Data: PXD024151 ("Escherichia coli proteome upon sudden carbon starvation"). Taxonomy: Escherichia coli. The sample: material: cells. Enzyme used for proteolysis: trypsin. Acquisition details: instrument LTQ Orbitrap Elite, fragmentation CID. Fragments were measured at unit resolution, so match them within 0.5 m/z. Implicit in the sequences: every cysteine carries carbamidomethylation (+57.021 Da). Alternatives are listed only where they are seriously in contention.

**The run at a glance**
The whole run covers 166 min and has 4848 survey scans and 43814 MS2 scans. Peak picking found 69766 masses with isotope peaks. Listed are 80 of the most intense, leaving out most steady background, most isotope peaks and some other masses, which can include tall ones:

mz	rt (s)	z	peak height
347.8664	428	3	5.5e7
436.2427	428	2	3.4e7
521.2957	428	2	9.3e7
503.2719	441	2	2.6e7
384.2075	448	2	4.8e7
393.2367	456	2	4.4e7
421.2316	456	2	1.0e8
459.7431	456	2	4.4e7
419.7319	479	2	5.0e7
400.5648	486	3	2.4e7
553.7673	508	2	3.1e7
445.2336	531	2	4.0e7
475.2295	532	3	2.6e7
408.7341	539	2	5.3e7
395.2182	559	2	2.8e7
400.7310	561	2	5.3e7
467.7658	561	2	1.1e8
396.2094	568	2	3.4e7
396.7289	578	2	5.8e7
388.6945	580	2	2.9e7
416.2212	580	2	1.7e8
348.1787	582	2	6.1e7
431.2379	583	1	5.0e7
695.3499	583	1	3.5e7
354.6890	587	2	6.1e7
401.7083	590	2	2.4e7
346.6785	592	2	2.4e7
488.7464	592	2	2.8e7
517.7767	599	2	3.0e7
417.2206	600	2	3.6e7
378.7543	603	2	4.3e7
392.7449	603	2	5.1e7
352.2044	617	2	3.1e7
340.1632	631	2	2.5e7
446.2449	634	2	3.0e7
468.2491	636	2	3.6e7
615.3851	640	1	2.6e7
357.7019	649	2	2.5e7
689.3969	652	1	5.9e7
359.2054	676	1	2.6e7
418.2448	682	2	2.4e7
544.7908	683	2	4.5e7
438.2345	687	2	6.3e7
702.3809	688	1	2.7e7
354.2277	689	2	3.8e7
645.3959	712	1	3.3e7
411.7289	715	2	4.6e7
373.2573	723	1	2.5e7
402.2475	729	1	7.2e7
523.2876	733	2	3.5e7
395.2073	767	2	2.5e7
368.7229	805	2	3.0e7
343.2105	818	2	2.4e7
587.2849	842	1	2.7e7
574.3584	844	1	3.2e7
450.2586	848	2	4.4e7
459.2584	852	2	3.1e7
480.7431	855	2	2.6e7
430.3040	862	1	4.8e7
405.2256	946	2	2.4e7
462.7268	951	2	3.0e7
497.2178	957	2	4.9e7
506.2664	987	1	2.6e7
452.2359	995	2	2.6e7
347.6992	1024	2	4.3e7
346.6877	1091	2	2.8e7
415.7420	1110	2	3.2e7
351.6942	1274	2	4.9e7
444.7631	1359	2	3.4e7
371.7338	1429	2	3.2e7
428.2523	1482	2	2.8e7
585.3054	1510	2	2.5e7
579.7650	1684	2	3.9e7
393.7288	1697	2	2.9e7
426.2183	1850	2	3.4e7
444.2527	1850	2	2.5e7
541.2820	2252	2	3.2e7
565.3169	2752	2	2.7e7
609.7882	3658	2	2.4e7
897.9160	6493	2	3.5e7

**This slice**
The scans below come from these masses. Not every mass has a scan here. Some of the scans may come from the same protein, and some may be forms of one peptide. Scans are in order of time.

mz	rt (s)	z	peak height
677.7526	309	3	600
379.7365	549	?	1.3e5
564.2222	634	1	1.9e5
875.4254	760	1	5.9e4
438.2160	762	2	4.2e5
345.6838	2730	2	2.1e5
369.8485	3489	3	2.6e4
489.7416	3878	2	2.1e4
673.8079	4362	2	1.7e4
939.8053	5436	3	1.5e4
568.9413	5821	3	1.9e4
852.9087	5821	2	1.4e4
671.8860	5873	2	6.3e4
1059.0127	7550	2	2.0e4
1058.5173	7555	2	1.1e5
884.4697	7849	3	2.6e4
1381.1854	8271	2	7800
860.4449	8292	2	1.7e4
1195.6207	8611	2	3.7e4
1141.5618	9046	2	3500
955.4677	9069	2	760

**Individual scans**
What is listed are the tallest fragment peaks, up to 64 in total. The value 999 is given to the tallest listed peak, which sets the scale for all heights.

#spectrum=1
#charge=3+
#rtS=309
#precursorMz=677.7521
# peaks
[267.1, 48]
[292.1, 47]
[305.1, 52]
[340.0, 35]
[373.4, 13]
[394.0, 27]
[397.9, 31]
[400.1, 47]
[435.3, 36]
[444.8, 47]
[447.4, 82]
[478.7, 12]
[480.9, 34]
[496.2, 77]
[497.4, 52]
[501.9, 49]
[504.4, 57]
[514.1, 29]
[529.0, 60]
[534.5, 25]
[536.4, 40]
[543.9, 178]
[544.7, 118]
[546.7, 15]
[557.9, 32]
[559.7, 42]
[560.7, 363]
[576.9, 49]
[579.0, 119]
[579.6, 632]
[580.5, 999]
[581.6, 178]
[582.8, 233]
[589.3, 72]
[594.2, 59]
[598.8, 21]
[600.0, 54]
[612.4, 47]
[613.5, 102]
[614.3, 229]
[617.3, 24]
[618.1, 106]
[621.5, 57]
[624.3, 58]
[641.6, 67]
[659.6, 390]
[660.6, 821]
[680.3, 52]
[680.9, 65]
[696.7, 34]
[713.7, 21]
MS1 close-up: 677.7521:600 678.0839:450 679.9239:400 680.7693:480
What each peak is: nothing assigned
Candidates, best first: no confident match

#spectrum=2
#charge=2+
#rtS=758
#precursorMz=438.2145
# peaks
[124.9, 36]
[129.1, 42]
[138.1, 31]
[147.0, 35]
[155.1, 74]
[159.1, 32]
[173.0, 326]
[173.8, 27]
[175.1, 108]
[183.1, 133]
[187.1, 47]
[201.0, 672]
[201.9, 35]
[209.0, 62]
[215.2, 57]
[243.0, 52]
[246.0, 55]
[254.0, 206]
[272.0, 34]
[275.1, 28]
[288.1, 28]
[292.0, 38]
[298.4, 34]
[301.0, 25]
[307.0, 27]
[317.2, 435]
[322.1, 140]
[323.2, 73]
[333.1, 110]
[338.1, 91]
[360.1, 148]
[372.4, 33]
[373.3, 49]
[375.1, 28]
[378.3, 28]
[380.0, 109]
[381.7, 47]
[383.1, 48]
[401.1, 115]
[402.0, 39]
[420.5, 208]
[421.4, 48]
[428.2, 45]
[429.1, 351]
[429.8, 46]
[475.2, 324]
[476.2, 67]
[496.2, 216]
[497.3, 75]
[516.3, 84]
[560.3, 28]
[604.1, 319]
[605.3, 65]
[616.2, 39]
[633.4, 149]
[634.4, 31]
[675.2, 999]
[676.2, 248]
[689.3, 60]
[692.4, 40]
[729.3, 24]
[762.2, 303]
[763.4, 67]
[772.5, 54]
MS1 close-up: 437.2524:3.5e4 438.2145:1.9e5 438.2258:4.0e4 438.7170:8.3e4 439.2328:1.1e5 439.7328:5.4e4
What each peak is: y1 +R = 175.1 | y2 +A = 246.0 | y3 +N = 360.1 | y4 +D = 475.2 | y5 +E = 604.1 | y6 +A = 675.2 | y6 2+ = 338.1 | y7 +S = 762.2 | b2 +LS = 201.0 | b3 +A = 272.0 | b4 +E = 401.1 | b5 +D = 516.3 | b2-H2O = 183.1 | b3-H2O = 254.0 | b4-H2O = 383.1 | a2 = 173.0 | p-H2O 2+ = 429.1 | b4 isotope = 402.0 | y4 isotope = 476.2 | y5 isotope = 605.3 | y6 isotope = 676.2 | y7 isotope = 763.4
Candidates, best first:
#1 LSAEDNAR, good, 90%

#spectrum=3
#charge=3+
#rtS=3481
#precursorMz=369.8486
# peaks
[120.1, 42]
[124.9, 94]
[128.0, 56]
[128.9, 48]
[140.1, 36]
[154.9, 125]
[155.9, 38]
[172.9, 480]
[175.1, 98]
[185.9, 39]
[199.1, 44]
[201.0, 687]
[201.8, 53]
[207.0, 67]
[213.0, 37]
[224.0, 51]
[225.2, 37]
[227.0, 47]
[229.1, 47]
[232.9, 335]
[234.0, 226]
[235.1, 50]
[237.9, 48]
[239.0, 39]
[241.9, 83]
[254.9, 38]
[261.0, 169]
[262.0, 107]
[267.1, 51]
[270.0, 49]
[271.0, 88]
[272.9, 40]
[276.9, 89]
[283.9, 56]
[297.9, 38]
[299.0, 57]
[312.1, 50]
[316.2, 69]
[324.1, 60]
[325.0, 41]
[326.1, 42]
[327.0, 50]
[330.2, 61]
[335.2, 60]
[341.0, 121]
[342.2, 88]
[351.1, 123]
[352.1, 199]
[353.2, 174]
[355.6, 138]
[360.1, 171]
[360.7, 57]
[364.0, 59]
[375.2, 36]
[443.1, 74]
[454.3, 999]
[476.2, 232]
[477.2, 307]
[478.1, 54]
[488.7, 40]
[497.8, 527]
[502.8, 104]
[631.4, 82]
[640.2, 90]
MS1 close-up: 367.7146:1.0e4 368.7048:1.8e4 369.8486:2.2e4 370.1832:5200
What each peak is: y1 +R = 175.1 | y2 +H = 312.1 | y3 +M = 443.1 | y5 +TS = 631.4 | y7 2+ +FE = 454.3 | y8 2+ +S = 497.8 | b2 +LS = 201.0 | b4 +FE = 477.2 | b3-H2O = 330.2 | a2 = 172.9 | imm(F) = 120.1 | b4 isotope = 478.1
Candidates, best first:
#1 LSFETSMHR, firm, 99%

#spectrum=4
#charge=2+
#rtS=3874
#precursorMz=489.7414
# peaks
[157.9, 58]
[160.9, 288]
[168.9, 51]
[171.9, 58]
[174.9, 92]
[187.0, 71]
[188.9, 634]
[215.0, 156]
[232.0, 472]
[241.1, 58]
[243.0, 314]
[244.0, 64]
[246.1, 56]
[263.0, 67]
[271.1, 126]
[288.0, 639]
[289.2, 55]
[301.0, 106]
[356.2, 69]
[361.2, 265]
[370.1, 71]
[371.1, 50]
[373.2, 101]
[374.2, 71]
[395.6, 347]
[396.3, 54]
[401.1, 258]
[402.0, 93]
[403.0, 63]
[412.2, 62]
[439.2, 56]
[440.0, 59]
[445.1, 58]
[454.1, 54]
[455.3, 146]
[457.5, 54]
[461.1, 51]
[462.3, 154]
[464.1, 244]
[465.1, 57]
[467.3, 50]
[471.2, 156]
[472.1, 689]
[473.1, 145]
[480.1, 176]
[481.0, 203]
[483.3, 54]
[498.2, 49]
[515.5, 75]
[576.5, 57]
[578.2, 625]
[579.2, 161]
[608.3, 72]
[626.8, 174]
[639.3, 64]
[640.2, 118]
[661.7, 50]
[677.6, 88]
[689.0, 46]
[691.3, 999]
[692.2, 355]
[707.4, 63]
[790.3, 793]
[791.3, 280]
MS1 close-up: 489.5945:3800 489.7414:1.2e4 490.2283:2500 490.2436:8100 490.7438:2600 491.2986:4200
What each peak is: y3 +N(-nh3)GK = 301.0 | y4 +Y = 464.1 | y5 +N = 578.2 | y6 +L = 691.3 | y7 +V = 790.3 | y7 2+ = 395.6 | y8 2+ +M = 461.1 | b2 +GM = 188.9 | b3 +V = 288.0 | b4 +L = 401.1 | y2-NH3 = 187.0 | b5-NH3 = 498.2 | a2 = 160.9 | b4 isotope = 402.0 | y4 isotope = 465.1 | y5 isotope = 579.2 | y6 isotope = 692.2 | y7 isotope = 791.3
Candidates, best first:
#1 GMVLNYN(-nh3)GK, tentative, 45%
#2 GMVLN(-nh3)YNGK, speculative, 25%
Same sequence; the site is what is uncertain.

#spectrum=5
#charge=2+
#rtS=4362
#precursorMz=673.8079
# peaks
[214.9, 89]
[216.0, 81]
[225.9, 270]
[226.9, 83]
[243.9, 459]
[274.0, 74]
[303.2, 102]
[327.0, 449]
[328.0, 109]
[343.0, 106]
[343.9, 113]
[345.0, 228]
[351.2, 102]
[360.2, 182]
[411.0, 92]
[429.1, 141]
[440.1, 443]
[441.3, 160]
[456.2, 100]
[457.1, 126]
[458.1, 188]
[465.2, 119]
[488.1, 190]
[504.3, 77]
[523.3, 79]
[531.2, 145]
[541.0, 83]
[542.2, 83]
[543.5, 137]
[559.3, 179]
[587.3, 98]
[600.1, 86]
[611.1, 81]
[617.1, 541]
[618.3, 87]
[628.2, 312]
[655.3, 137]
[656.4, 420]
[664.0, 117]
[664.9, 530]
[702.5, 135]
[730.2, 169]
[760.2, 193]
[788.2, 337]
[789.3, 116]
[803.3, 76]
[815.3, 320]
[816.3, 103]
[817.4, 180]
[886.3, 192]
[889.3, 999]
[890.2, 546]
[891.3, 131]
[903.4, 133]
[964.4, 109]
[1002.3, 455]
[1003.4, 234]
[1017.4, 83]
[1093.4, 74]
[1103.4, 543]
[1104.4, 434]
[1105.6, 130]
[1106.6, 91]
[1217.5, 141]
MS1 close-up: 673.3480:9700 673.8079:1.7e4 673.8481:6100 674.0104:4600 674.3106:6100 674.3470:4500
What each peak is: y3 +GFK = 351.2 | y4 +N = 465.2 | y5 +Y = 628.2 | y6 +C = 788.2 | y7 +T = 889.3 | y8 +L = 1002.3 | y9 +T = 1103.4 | y10 2+ +E = 617.1 | b2 +NE = 243.9 | b3 +T = 345.0 | b4 +L = 458.1 | b5 +T = 559.3 | y5-NH3 = 611.1 | b2-H2O = 225.9 | b3-H2O = 327.0 | b4-H2O = 440.1 | a5 = 531.2 | p-H2O 2+ = 664.9 | y6 isotope = 789.3 | y7 isotope = 890.2 | y8 isotope = 1003.4 | y9 isotope = 1104.4
Candidates, best first:
#1 NETLTCYNGFK, firm, 99%

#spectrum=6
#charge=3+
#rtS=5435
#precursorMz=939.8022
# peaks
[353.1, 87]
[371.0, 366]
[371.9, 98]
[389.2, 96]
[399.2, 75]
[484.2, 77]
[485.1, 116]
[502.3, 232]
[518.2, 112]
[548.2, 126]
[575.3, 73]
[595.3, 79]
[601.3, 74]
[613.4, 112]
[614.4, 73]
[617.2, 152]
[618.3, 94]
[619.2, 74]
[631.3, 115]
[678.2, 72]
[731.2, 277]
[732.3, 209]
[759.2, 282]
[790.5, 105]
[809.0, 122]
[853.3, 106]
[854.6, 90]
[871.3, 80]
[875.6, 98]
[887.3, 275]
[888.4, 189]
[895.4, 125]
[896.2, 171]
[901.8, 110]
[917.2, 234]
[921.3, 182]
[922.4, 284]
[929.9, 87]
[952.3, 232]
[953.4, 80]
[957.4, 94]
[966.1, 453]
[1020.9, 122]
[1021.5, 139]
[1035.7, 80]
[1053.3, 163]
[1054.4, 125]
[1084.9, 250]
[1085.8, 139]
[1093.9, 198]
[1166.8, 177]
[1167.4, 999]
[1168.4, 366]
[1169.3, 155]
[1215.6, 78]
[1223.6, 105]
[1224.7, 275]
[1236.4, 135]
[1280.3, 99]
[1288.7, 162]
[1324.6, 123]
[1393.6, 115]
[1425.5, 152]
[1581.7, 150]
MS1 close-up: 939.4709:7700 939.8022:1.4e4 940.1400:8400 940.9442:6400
What each peak is: y3 +NKK = 389.2 | y4 +L = 502.3 | y5 +D = 617.2 | y6 +D = 732.3 | y7 +Y = 895.4 | y8 +G = 952.3 | y9 +T = 1053.3 | y10 +N(deam) = 1168.4 | y12 +GV = 1324.6 | y13 +T = 1425.5 | y15 +GV = 1581.7 | y17 2+ +HD = 917.2 | y18 2+ +P = 966.1 | y20 2+ +QQ = 1093.9 | y21 2+ +F = 1167.4 | b3 +IEQ = 371.0 | b5 +LF = 631.3 | b6 +Q = 759.2 | b7 +Q = 887.3 | b10 +PHD = 1236.4 | y19-H2O 2+ = 1020.9 | y20-H2O 2+ = 1084.9 | b3-H2O = 353.1 | a6 = 731.2 | b3 isotope = 371.9 | b7 isotope = 888.4 | y8 isotope = 953.4 | y9 isotope = 1054.4 | y10 isotope = 1169.3
Candidates, best first:
#1 IEQLFQQPHDGVTGVN(deam)TGYDDLNKK, good, 85%

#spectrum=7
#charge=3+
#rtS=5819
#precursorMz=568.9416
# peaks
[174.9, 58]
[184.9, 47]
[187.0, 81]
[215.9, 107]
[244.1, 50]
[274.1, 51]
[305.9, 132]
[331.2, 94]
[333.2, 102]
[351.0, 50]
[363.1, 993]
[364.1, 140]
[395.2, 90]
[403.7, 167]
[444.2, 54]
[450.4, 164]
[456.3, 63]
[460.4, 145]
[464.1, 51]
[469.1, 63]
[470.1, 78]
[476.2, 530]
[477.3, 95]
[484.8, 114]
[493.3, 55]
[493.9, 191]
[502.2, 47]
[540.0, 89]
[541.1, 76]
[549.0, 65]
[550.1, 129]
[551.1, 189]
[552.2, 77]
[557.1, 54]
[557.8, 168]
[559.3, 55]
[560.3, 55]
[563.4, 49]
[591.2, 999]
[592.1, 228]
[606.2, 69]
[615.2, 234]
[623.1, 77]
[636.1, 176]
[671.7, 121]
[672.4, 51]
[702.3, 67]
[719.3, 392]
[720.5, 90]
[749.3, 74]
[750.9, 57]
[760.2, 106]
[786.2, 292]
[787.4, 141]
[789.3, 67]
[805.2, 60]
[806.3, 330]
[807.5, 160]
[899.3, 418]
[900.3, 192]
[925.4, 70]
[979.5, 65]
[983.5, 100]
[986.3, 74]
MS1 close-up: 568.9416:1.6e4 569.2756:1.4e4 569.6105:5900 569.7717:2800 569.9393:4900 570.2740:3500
What each peak is: y1 +R = 174.9 | y2 +M = 305.9 | y3 +G = 363.1 | y4 +L = 476.2 | y5 +D = 591.2 | y6 +Q = 719.3 | y7 +S = 806.3 | y7 2+ = 403.7 | y8 2+ +L = 460.4 | y13 2+ = 760.2 | b2 +DA = 187.0 | b6 = 623.1 | b7 +Y = 786.2 | b8 +L = 899.3 | b8 2+ = 450.4 | b9 +S = 986.3 | b9 2+ = 493.9 | b10 2+ +Q = 557.8 | b11 2+ +D = 615.2 | b12 2+ +L = 671.7 | y7-NH3 = 789.3 | b9-H2O 2+ = 484.8 | y3 isotope = 364.1 | y4 isotope = 477.3 | y5 isotope = 592.1 | y7 isotope = 807.5 | b8 isotope = 900.3
Candidates, best first:
#1 DAADHIYLSQDLGMR, firm, 99%

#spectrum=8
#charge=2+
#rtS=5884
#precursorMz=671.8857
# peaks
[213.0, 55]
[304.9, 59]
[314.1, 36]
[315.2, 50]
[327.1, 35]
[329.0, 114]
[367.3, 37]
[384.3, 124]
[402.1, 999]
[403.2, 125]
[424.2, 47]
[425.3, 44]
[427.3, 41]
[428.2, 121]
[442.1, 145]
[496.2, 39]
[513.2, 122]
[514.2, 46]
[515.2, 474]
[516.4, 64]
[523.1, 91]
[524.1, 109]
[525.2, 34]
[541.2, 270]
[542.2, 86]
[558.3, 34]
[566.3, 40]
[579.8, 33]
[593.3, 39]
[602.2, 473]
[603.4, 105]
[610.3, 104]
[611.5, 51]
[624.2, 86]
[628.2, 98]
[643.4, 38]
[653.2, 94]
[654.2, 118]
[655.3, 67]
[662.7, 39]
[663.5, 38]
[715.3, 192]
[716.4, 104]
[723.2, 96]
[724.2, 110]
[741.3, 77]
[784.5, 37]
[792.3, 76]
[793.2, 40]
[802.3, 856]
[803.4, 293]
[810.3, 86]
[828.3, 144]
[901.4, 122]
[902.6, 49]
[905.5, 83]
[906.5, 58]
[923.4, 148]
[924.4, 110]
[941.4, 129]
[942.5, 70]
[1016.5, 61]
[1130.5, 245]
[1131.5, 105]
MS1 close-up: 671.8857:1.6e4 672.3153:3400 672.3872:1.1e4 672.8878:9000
What each peak is: y3 +TGK = 304.9 | y4 +P = 402.1 | y5 +L = 515.2 | y6 +S = 602.2 | y7 +L = 715.3 | y8 +S = 802.3 | y9 +V = 901.4 | y10 +D = 1016.5 | y11 +N = 1130.5 | b2 +VL = 213.0 | b3 +N = 327.1 | b4 +D = 442.1 | b5 +V = 541.2 | b6 +S = 628.2 | b7 +L = 741.3 | b8 +S = 828.3 | b9 +L = 941.4 | b4-H2O = 424.2 | b5-H2O = 523.1 | b5-NH3 = 524.1 | b7-H2O = 723.2 | b7-NH3 = 724.2 | b8-H2O = 810.3 | b9-H2O = 923.4 | a5 = 513.2 | p-H2O 2+ = 662.7 | y4 isotope = 403.2 | y5 isotope = 516.4 | b5-NH3 isotope = 525.2 | b5 isotope = 542.2 | y6 isotope = 603.4 | y7 isotope = 716.4 | y8 isotope = 803.4 | y9 isotope = 902.6 | b9 isotope = 942.5 | y11 isotope = 1131.5
Candidates, best first:
#1 VLNDVSLSLPTGK, firm, 99%

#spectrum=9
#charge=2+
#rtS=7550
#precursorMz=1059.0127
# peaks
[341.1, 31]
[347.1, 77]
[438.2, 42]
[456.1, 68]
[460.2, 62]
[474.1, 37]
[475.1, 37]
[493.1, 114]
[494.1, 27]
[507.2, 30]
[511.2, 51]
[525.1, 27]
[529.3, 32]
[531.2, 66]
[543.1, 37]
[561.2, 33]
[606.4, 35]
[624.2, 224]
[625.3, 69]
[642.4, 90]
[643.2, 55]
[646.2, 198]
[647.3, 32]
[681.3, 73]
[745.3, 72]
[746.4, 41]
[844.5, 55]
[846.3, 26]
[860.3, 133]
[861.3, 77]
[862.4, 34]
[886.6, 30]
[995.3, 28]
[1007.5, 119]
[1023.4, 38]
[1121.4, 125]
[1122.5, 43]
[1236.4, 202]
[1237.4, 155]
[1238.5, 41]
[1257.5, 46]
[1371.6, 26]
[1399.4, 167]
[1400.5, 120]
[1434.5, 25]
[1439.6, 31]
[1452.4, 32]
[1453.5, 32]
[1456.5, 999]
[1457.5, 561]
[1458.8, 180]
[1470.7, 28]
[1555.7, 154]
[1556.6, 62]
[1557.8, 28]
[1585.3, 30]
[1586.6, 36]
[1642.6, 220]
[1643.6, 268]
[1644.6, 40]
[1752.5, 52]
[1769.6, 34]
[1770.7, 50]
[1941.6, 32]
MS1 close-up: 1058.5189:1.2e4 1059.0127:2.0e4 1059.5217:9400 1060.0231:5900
What each peak is: y3 +TAR = 347.1 | y4 +L = 460.2 | y5 +A = 531.2 | y6 +D = 646.2 | y7 +V = 745.3 | y8 +D = 860.3 | y9 +F = 1007.5 | y12 +YDN(deam) = 1400.5 | y13 +G = 1457.5 | y15 +SV = 1643.6 | y19 2+ = 1023.4 | b5 = 474.1 | b6 +S = 561.2 | b10 = 995.3 | b12 +N(deam)F = 1257.5 | b15 +DVD = 1586.6 | b17 +AL = 1770.7 | y13-H2O = 1439.6 | b5-H2O = 456.1 | b6-H2O = 543.1 | b7-H2O = 642.4 | y6 isotope = 647.3 | y7 isotope = 746.4 | y8 isotope = 861.3 | y15 isotope = 1644.6
Candidates, best first:
#1 ATSTISVGYDN(deam)FDVDALTAR, fair, 75%
#2 ATSTISVGYDNFDVDALTAR via the M+1 peak, speculative, 10%
A deamidated peptide is hard to tell from a heavier isotope of the unmodified one.

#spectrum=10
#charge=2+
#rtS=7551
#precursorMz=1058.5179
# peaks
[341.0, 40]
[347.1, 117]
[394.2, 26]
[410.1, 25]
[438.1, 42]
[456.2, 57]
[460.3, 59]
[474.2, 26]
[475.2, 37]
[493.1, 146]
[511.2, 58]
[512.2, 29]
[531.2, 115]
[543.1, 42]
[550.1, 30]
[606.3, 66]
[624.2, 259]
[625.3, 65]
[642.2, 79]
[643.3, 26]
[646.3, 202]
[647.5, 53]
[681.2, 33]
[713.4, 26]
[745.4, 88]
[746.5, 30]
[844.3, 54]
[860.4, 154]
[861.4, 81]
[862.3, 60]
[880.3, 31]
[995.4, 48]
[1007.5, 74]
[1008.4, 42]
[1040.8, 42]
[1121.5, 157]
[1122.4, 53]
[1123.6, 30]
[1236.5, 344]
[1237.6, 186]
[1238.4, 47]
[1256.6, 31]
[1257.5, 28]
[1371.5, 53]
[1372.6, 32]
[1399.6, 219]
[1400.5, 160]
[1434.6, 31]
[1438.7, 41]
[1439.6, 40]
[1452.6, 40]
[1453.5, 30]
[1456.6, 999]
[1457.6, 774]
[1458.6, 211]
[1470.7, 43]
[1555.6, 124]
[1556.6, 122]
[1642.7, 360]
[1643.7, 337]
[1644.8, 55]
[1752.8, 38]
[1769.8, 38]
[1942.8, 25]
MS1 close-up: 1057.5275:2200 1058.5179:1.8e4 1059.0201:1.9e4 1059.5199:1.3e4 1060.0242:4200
What each peak is: y3 +TAR = 347.1 | y4 +L = 460.3 | y5 +A = 531.2 | y6 +D = 646.3 | y7 +V = 745.4 | y8 +D = 860.4 | y9 +F = 1007.5 | y10 +N = 1121.5 | y11 +D = 1236.5 | y12 +Y = 1399.6 | y13 +G = 1456.6 | y14 +V = 1555.6 | y15 +S = 1642.7 | b5 = 474.2 | b9 = 880.3 | b10 +D = 995.4 | b12 +NF = 1256.6 | b13 +D = 1371.5 | b14 +V = 1470.7 | b17 +DAL = 1769.8 | y13-H2O = 1438.7 | b5-H2O = 456.2 | b6-H2O = 543.1 | b7-H2O = 642.2 | b14-H2O = 1452.6 | b17-NH3 = 1752.8 | y6 isotope = 647.5 | y7 isotope = 746.5 | y8 isotope = 861.4 | y9 isotope = 1008.4 | y10 isotope = 1122.4 | y11 isotope = 1237.6 | b12 isotope = 1257.5 | b13 isotope = 1372.6 | y12 isotope = 1400.5 | y13 isotope = 1457.6 | y14 isotope = 1556.6 | y15 isotope = 1643.7
Candidates, best first:
#1 ATSTISVGYDNFDVDALTAR, firm, 99%

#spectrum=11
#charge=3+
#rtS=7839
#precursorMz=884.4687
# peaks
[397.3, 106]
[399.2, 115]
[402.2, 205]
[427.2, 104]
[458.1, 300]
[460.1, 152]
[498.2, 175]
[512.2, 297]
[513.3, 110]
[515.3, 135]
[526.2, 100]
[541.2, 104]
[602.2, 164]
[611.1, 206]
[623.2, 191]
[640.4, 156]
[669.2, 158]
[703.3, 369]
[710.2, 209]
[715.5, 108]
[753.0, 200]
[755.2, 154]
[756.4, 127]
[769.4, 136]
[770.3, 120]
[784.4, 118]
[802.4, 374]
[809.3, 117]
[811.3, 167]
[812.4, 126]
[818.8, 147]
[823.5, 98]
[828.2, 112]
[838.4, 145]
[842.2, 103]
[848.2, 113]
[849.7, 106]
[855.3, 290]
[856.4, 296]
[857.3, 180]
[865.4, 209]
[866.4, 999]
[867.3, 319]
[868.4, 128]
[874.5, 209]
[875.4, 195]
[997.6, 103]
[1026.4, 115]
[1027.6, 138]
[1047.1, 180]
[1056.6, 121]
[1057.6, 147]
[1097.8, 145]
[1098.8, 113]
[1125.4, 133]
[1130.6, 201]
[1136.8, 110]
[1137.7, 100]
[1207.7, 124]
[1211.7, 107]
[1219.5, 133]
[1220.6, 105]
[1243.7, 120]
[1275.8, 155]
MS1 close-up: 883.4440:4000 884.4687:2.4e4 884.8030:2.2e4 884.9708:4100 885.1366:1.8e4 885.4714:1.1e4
Compared with scan 8, the neutral mass is about 1308.63 Da heavier. Shared peaks include that scan's y4, y5, y6, y7, y8 and y11.
What each peak is: y4 = 402.2 | y5 +L = 515.3 | y6 +S = 602.2 | y7 +L = 715.5 | y8 +S = 802.4 | y11 +NDV = 1130.6 | y12 +L = 1243.7 | y19 2+ = 997.6 | y20 2+ +V = 1047.1 | y21 2+ +T = 1097.8 | y24 2+ +ENL = 1275.8 | b4 = 458.1 | b15 2+ = 818.8 | y5-NH3 = 498.2 | b5-H2O = 541.2 | y8-H2O or y15-H2O 2+ = 784.4
Candidates, best first:
#1 TENLTVSYGTDKVLNDVSLSLPTGK, firm, 99%

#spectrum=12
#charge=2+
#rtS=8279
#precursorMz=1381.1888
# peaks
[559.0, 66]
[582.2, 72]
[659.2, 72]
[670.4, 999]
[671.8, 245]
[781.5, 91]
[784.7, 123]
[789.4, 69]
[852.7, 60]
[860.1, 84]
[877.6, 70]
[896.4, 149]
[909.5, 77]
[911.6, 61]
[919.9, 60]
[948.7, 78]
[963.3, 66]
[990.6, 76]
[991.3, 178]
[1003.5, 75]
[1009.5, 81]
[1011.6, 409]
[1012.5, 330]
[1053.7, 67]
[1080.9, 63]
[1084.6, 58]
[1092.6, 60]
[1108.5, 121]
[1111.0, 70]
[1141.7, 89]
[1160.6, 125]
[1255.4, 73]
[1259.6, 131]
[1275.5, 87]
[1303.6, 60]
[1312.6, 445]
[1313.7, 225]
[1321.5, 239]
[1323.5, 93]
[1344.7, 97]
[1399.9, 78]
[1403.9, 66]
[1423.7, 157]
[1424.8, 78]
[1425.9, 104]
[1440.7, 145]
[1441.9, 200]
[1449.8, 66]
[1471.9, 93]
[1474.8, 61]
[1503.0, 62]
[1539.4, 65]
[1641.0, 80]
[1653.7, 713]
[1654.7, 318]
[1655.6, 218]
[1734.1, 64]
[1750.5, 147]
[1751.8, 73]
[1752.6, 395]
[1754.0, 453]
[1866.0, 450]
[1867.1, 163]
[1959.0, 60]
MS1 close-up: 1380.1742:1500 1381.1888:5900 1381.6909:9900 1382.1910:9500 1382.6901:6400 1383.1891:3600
What each peak is: y6 = 670.4 | y9 +PMI = 1011.6 | y11 +DE = 1255.4 | y12 +G = 1312.6 | y13 +Q = 1440.7 | y15 +NV = 1653.7 | y16 +V = 1752.6 | y17 +I = 1866.0 | b8 = 896.4 | b9 +I = 1009.5 | b10 +V = 1108.5 | b12 +NV = 1321.5 | b13 +Q = 1449.8 | b16 +GDE = 1750.5 | y13-NH3 = 1423.7 | b9-H2O = 991.3 | b12-H2O = 1303.6 | y9 isotope = 1012.5 | y12 isotope = 1313.7 | y13-NH3 isotope = 1424.8 | y15 isotope = 1654.7 | y17 isotope = 1867.1
Candidates, best first:
#1 CAFSDDTVIVNVQGDEPMIPATIIR, good, 90%

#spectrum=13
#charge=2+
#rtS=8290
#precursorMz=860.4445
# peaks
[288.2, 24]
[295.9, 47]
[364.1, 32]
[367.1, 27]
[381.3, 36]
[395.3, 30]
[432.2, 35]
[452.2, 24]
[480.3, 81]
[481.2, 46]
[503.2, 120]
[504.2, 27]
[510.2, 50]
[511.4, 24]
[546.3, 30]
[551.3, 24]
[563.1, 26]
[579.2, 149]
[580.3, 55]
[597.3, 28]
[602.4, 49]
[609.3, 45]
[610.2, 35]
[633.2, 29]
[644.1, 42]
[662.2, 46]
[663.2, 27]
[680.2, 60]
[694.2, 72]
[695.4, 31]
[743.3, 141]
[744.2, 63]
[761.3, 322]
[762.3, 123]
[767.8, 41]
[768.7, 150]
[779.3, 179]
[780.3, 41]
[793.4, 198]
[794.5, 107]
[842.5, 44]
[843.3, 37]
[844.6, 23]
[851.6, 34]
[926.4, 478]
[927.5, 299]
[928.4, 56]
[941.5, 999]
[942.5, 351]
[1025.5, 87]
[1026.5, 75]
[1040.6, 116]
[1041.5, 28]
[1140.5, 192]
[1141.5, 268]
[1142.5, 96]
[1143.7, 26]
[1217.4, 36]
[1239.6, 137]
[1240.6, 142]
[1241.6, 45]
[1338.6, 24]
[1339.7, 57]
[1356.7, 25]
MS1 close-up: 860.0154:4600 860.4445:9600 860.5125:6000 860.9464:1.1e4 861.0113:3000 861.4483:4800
What each peak is: y3 +WAR = 432.2 | y4 +A = 503.2 | y8 = 941.5 | y9 +V = 1040.6 | y10 +T = 1141.5 | y12 +SQ = 1356.7 | b3 +SEF = 364.1 | b5 +SQ = 579.2 | b6 +T = 680.2 | b7 +V = 779.3 | y12-H2O = 1338.6 | y12-NH3 = 1339.7 | y13-H2O 2+ = 743.3 | b6-H2O = 662.2 | b7-H2O = 761.3 | a5 = 551.3 | p-H2O 2+ = 851.6 | y4 isotope = 504.2 | b5 isotope = 580.3 | b7 isotope = 780.3 | y8 isotope = 942.5 | y9 isotope = 1041.5 | y10 isotope = 1142.5
Candidates, best first:
#1 SEFSQTVPELVAWAR, firm, 99%

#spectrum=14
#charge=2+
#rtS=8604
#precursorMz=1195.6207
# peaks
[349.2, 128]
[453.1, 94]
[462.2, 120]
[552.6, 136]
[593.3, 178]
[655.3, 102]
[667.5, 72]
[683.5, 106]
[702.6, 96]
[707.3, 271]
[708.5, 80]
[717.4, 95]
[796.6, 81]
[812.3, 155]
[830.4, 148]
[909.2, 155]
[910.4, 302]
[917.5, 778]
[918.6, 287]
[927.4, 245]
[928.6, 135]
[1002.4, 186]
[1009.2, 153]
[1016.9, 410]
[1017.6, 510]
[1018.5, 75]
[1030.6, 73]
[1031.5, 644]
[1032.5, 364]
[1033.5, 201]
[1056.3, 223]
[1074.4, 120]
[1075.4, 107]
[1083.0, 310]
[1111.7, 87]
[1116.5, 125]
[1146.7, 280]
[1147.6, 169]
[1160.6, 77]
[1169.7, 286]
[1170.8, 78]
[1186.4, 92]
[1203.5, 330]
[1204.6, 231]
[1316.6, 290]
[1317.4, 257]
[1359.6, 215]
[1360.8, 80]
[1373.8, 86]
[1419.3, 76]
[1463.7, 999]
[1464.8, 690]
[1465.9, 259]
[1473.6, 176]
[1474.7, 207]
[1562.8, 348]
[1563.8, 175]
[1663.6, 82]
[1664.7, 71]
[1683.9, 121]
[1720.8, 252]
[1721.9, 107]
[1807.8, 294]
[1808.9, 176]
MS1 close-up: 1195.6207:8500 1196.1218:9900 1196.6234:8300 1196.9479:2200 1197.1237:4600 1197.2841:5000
What each peak is: y3 +SSR = 349.2 | y4 +L = 462.2 | y5 +M = 593.3 | y6 +N = 707.3 | y8 +PI = 917.5 | y9 +N = 1031.5 | y10 +D = 1146.7 | y11 +G = 1203.5 | y12 +L = 1316.6 | y13 +F = 1463.7 | y14 +V = 1562.8 | y16 +GT = 1720.8 | y17 +S = 1807.8 | y19 2+ +PQ = 1016.9 | y20 2+ +M = 1083.0 | b9 = 927.4 | b10 +F = 1074.4 | b13 +LGD = 1359.6 | b14 +N = 1473.6 | b16 +PI = 1683.9 | b9-NH3 = 910.4 | y6 isotope = 708.5 | y8 isotope = 918.6 | b9 isotope = 928.6 | y9 isotope = 1032.5 | y10 isotope = 1147.6 | y11 isotope = 1204.6 | y12 isotope = 1317.4 | b13 isotope = 1360.8 | y13 isotope = 1464.8 | y14 isotope = 1563.8 | y16 isotope = 1721.9 | y17 isotope = 1808.9
Candidates, best first:
#1 LLMPQSGTVFLGDNPINMLSSR, firm, 99%

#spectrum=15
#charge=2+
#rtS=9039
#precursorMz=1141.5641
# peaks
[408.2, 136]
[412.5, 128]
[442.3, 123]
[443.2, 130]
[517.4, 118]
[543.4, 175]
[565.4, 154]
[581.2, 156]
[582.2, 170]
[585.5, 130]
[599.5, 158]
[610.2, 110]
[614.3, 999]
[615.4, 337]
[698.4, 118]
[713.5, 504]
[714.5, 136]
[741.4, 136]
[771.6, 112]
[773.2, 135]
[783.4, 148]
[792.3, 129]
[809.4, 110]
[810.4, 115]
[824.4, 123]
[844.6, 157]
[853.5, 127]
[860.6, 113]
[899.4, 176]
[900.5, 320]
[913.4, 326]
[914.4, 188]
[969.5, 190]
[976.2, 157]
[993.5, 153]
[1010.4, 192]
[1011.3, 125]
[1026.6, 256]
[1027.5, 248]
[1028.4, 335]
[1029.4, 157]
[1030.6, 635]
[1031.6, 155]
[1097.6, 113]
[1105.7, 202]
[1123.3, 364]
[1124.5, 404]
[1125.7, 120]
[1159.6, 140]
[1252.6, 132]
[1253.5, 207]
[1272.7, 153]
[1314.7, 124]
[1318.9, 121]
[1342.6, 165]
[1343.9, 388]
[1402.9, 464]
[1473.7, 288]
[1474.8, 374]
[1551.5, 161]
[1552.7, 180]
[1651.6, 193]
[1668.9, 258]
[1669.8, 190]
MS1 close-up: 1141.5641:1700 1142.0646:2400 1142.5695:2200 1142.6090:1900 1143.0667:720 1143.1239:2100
What each peak is: y4 = 517.4 | y5 +P = 614.3 | y6 +V = 713.5 | y8 +SV = 899.4 | y9 +M = 1030.6 | y13 = 1473.7 | b8 = 809.4 | b12 = 1252.6 | b16 = 1668.9 | b15-NH3 = 1552.7 | y5 isotope = 615.4 | y6 isotope = 714.5 | y9 isotope = 1031.6 | b16 isotope = 1669.8
Candidates, best first:
#1 YGESDASVMAQIMSVVPQLEK, good, 90%

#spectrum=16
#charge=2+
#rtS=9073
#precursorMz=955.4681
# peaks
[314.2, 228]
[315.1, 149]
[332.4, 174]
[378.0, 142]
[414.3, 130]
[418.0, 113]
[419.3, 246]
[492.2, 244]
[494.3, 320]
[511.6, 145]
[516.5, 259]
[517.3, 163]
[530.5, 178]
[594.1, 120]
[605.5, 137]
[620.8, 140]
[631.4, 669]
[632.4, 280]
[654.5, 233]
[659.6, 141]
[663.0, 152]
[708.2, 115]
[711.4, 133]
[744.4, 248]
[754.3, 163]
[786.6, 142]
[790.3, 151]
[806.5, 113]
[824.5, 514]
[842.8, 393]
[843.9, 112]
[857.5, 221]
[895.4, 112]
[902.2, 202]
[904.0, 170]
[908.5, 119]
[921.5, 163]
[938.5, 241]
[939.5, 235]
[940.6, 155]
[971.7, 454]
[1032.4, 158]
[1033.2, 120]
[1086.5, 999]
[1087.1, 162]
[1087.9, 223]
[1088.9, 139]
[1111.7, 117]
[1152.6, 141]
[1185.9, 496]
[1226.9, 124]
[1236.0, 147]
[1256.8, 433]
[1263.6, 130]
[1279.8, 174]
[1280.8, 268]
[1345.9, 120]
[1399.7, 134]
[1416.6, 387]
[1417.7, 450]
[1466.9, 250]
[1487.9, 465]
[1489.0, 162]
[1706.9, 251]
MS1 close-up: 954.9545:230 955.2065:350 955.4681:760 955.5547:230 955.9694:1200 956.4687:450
What each peak is: y3 +QGK = 332.4 | y5 +AL = 516.5 | y6 +D = 631.4 | y7 +I = 744.4 | y8 +L = 857.5 | y9 +N = 971.7 | y10 +D = 1086.5 | y11 +V = 1185.9 | y12 +A = 1256.8 | y13 +C = 1416.6 | y14 +A = 1487.9 | b5 = 494.3 | b6 +C = 654.5 | b8 +AV = 824.5 | b12 = 1279.8 | b16 = 1706.9 | y3-H2O = 314.2 | y13-NH3 = 1399.7 | b8-H2O = 806.5 | b9-H2O = 921.5 | y6 isotope = 632.4 | y14 isotope = 1489.0
Candidates, best first:
#1 YGMAACAVDNLIDALQGK, firm, 99%

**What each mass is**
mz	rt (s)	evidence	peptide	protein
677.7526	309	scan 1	unassigned	-
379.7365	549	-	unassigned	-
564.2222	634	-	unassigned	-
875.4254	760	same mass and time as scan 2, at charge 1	LSAEDNAR	fecE
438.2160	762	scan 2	LSAEDNAR	fecE
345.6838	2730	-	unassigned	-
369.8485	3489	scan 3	LSFETSMHR	pyrB
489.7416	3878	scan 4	GMVLNYN(-nh3)GK (only a guess)	yeiP, if the peptide is right
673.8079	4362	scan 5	NETLTCYNGFK	queC
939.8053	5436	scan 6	IEQLFQQPHDGVTGVN(deam)TGYDDLNKK	dnaB
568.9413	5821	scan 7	DAADHIYLSQDLGMR	yihX
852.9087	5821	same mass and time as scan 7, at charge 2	DAADHIYLSQDLGMR	yihX
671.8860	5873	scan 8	VLNDVSLSLPTGK	fecE
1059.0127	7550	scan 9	ATSTISVGYDN(deam)FDVDALTAR (uncertain)	tkrA (or a close relative)
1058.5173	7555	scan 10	ATSTISVGYDNFDVDALTAR	tkrA (or a close relative)
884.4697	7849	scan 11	TENLTVSYGTDKVLNDVSLSLPTGK	fecE
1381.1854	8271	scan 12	CAFSDDTVIVNVQGDEPMIPATIIR	kdsB
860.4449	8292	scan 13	SEFSQTVPELVAWAR	mukF
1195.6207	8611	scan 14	LLMPQSGTVFLGDNPINMLSSR	fecE
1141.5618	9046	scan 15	YGESDASVMAQIMSVVPQLEK	ycjG
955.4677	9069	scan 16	YGMAACAVDNLIDALQGK	tkrA (or a close relative)

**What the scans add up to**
- Scans 2, 8, 11 and 14: 4 peptides of Fe(3+) dicitrate transport ATP-binding protein FecE (fecE, P15031). These scans cover residues 5-29, 51-72 and 111-118 of its 255 residues.
- Scans 9, 10 and 16: 2 peptides of Glyoxylate/hydroxypyruvate reductase B (tkrA, P58220). These scans cover residues 69-88 and 295-312 of its 324 residues. Each could also come from a close relative.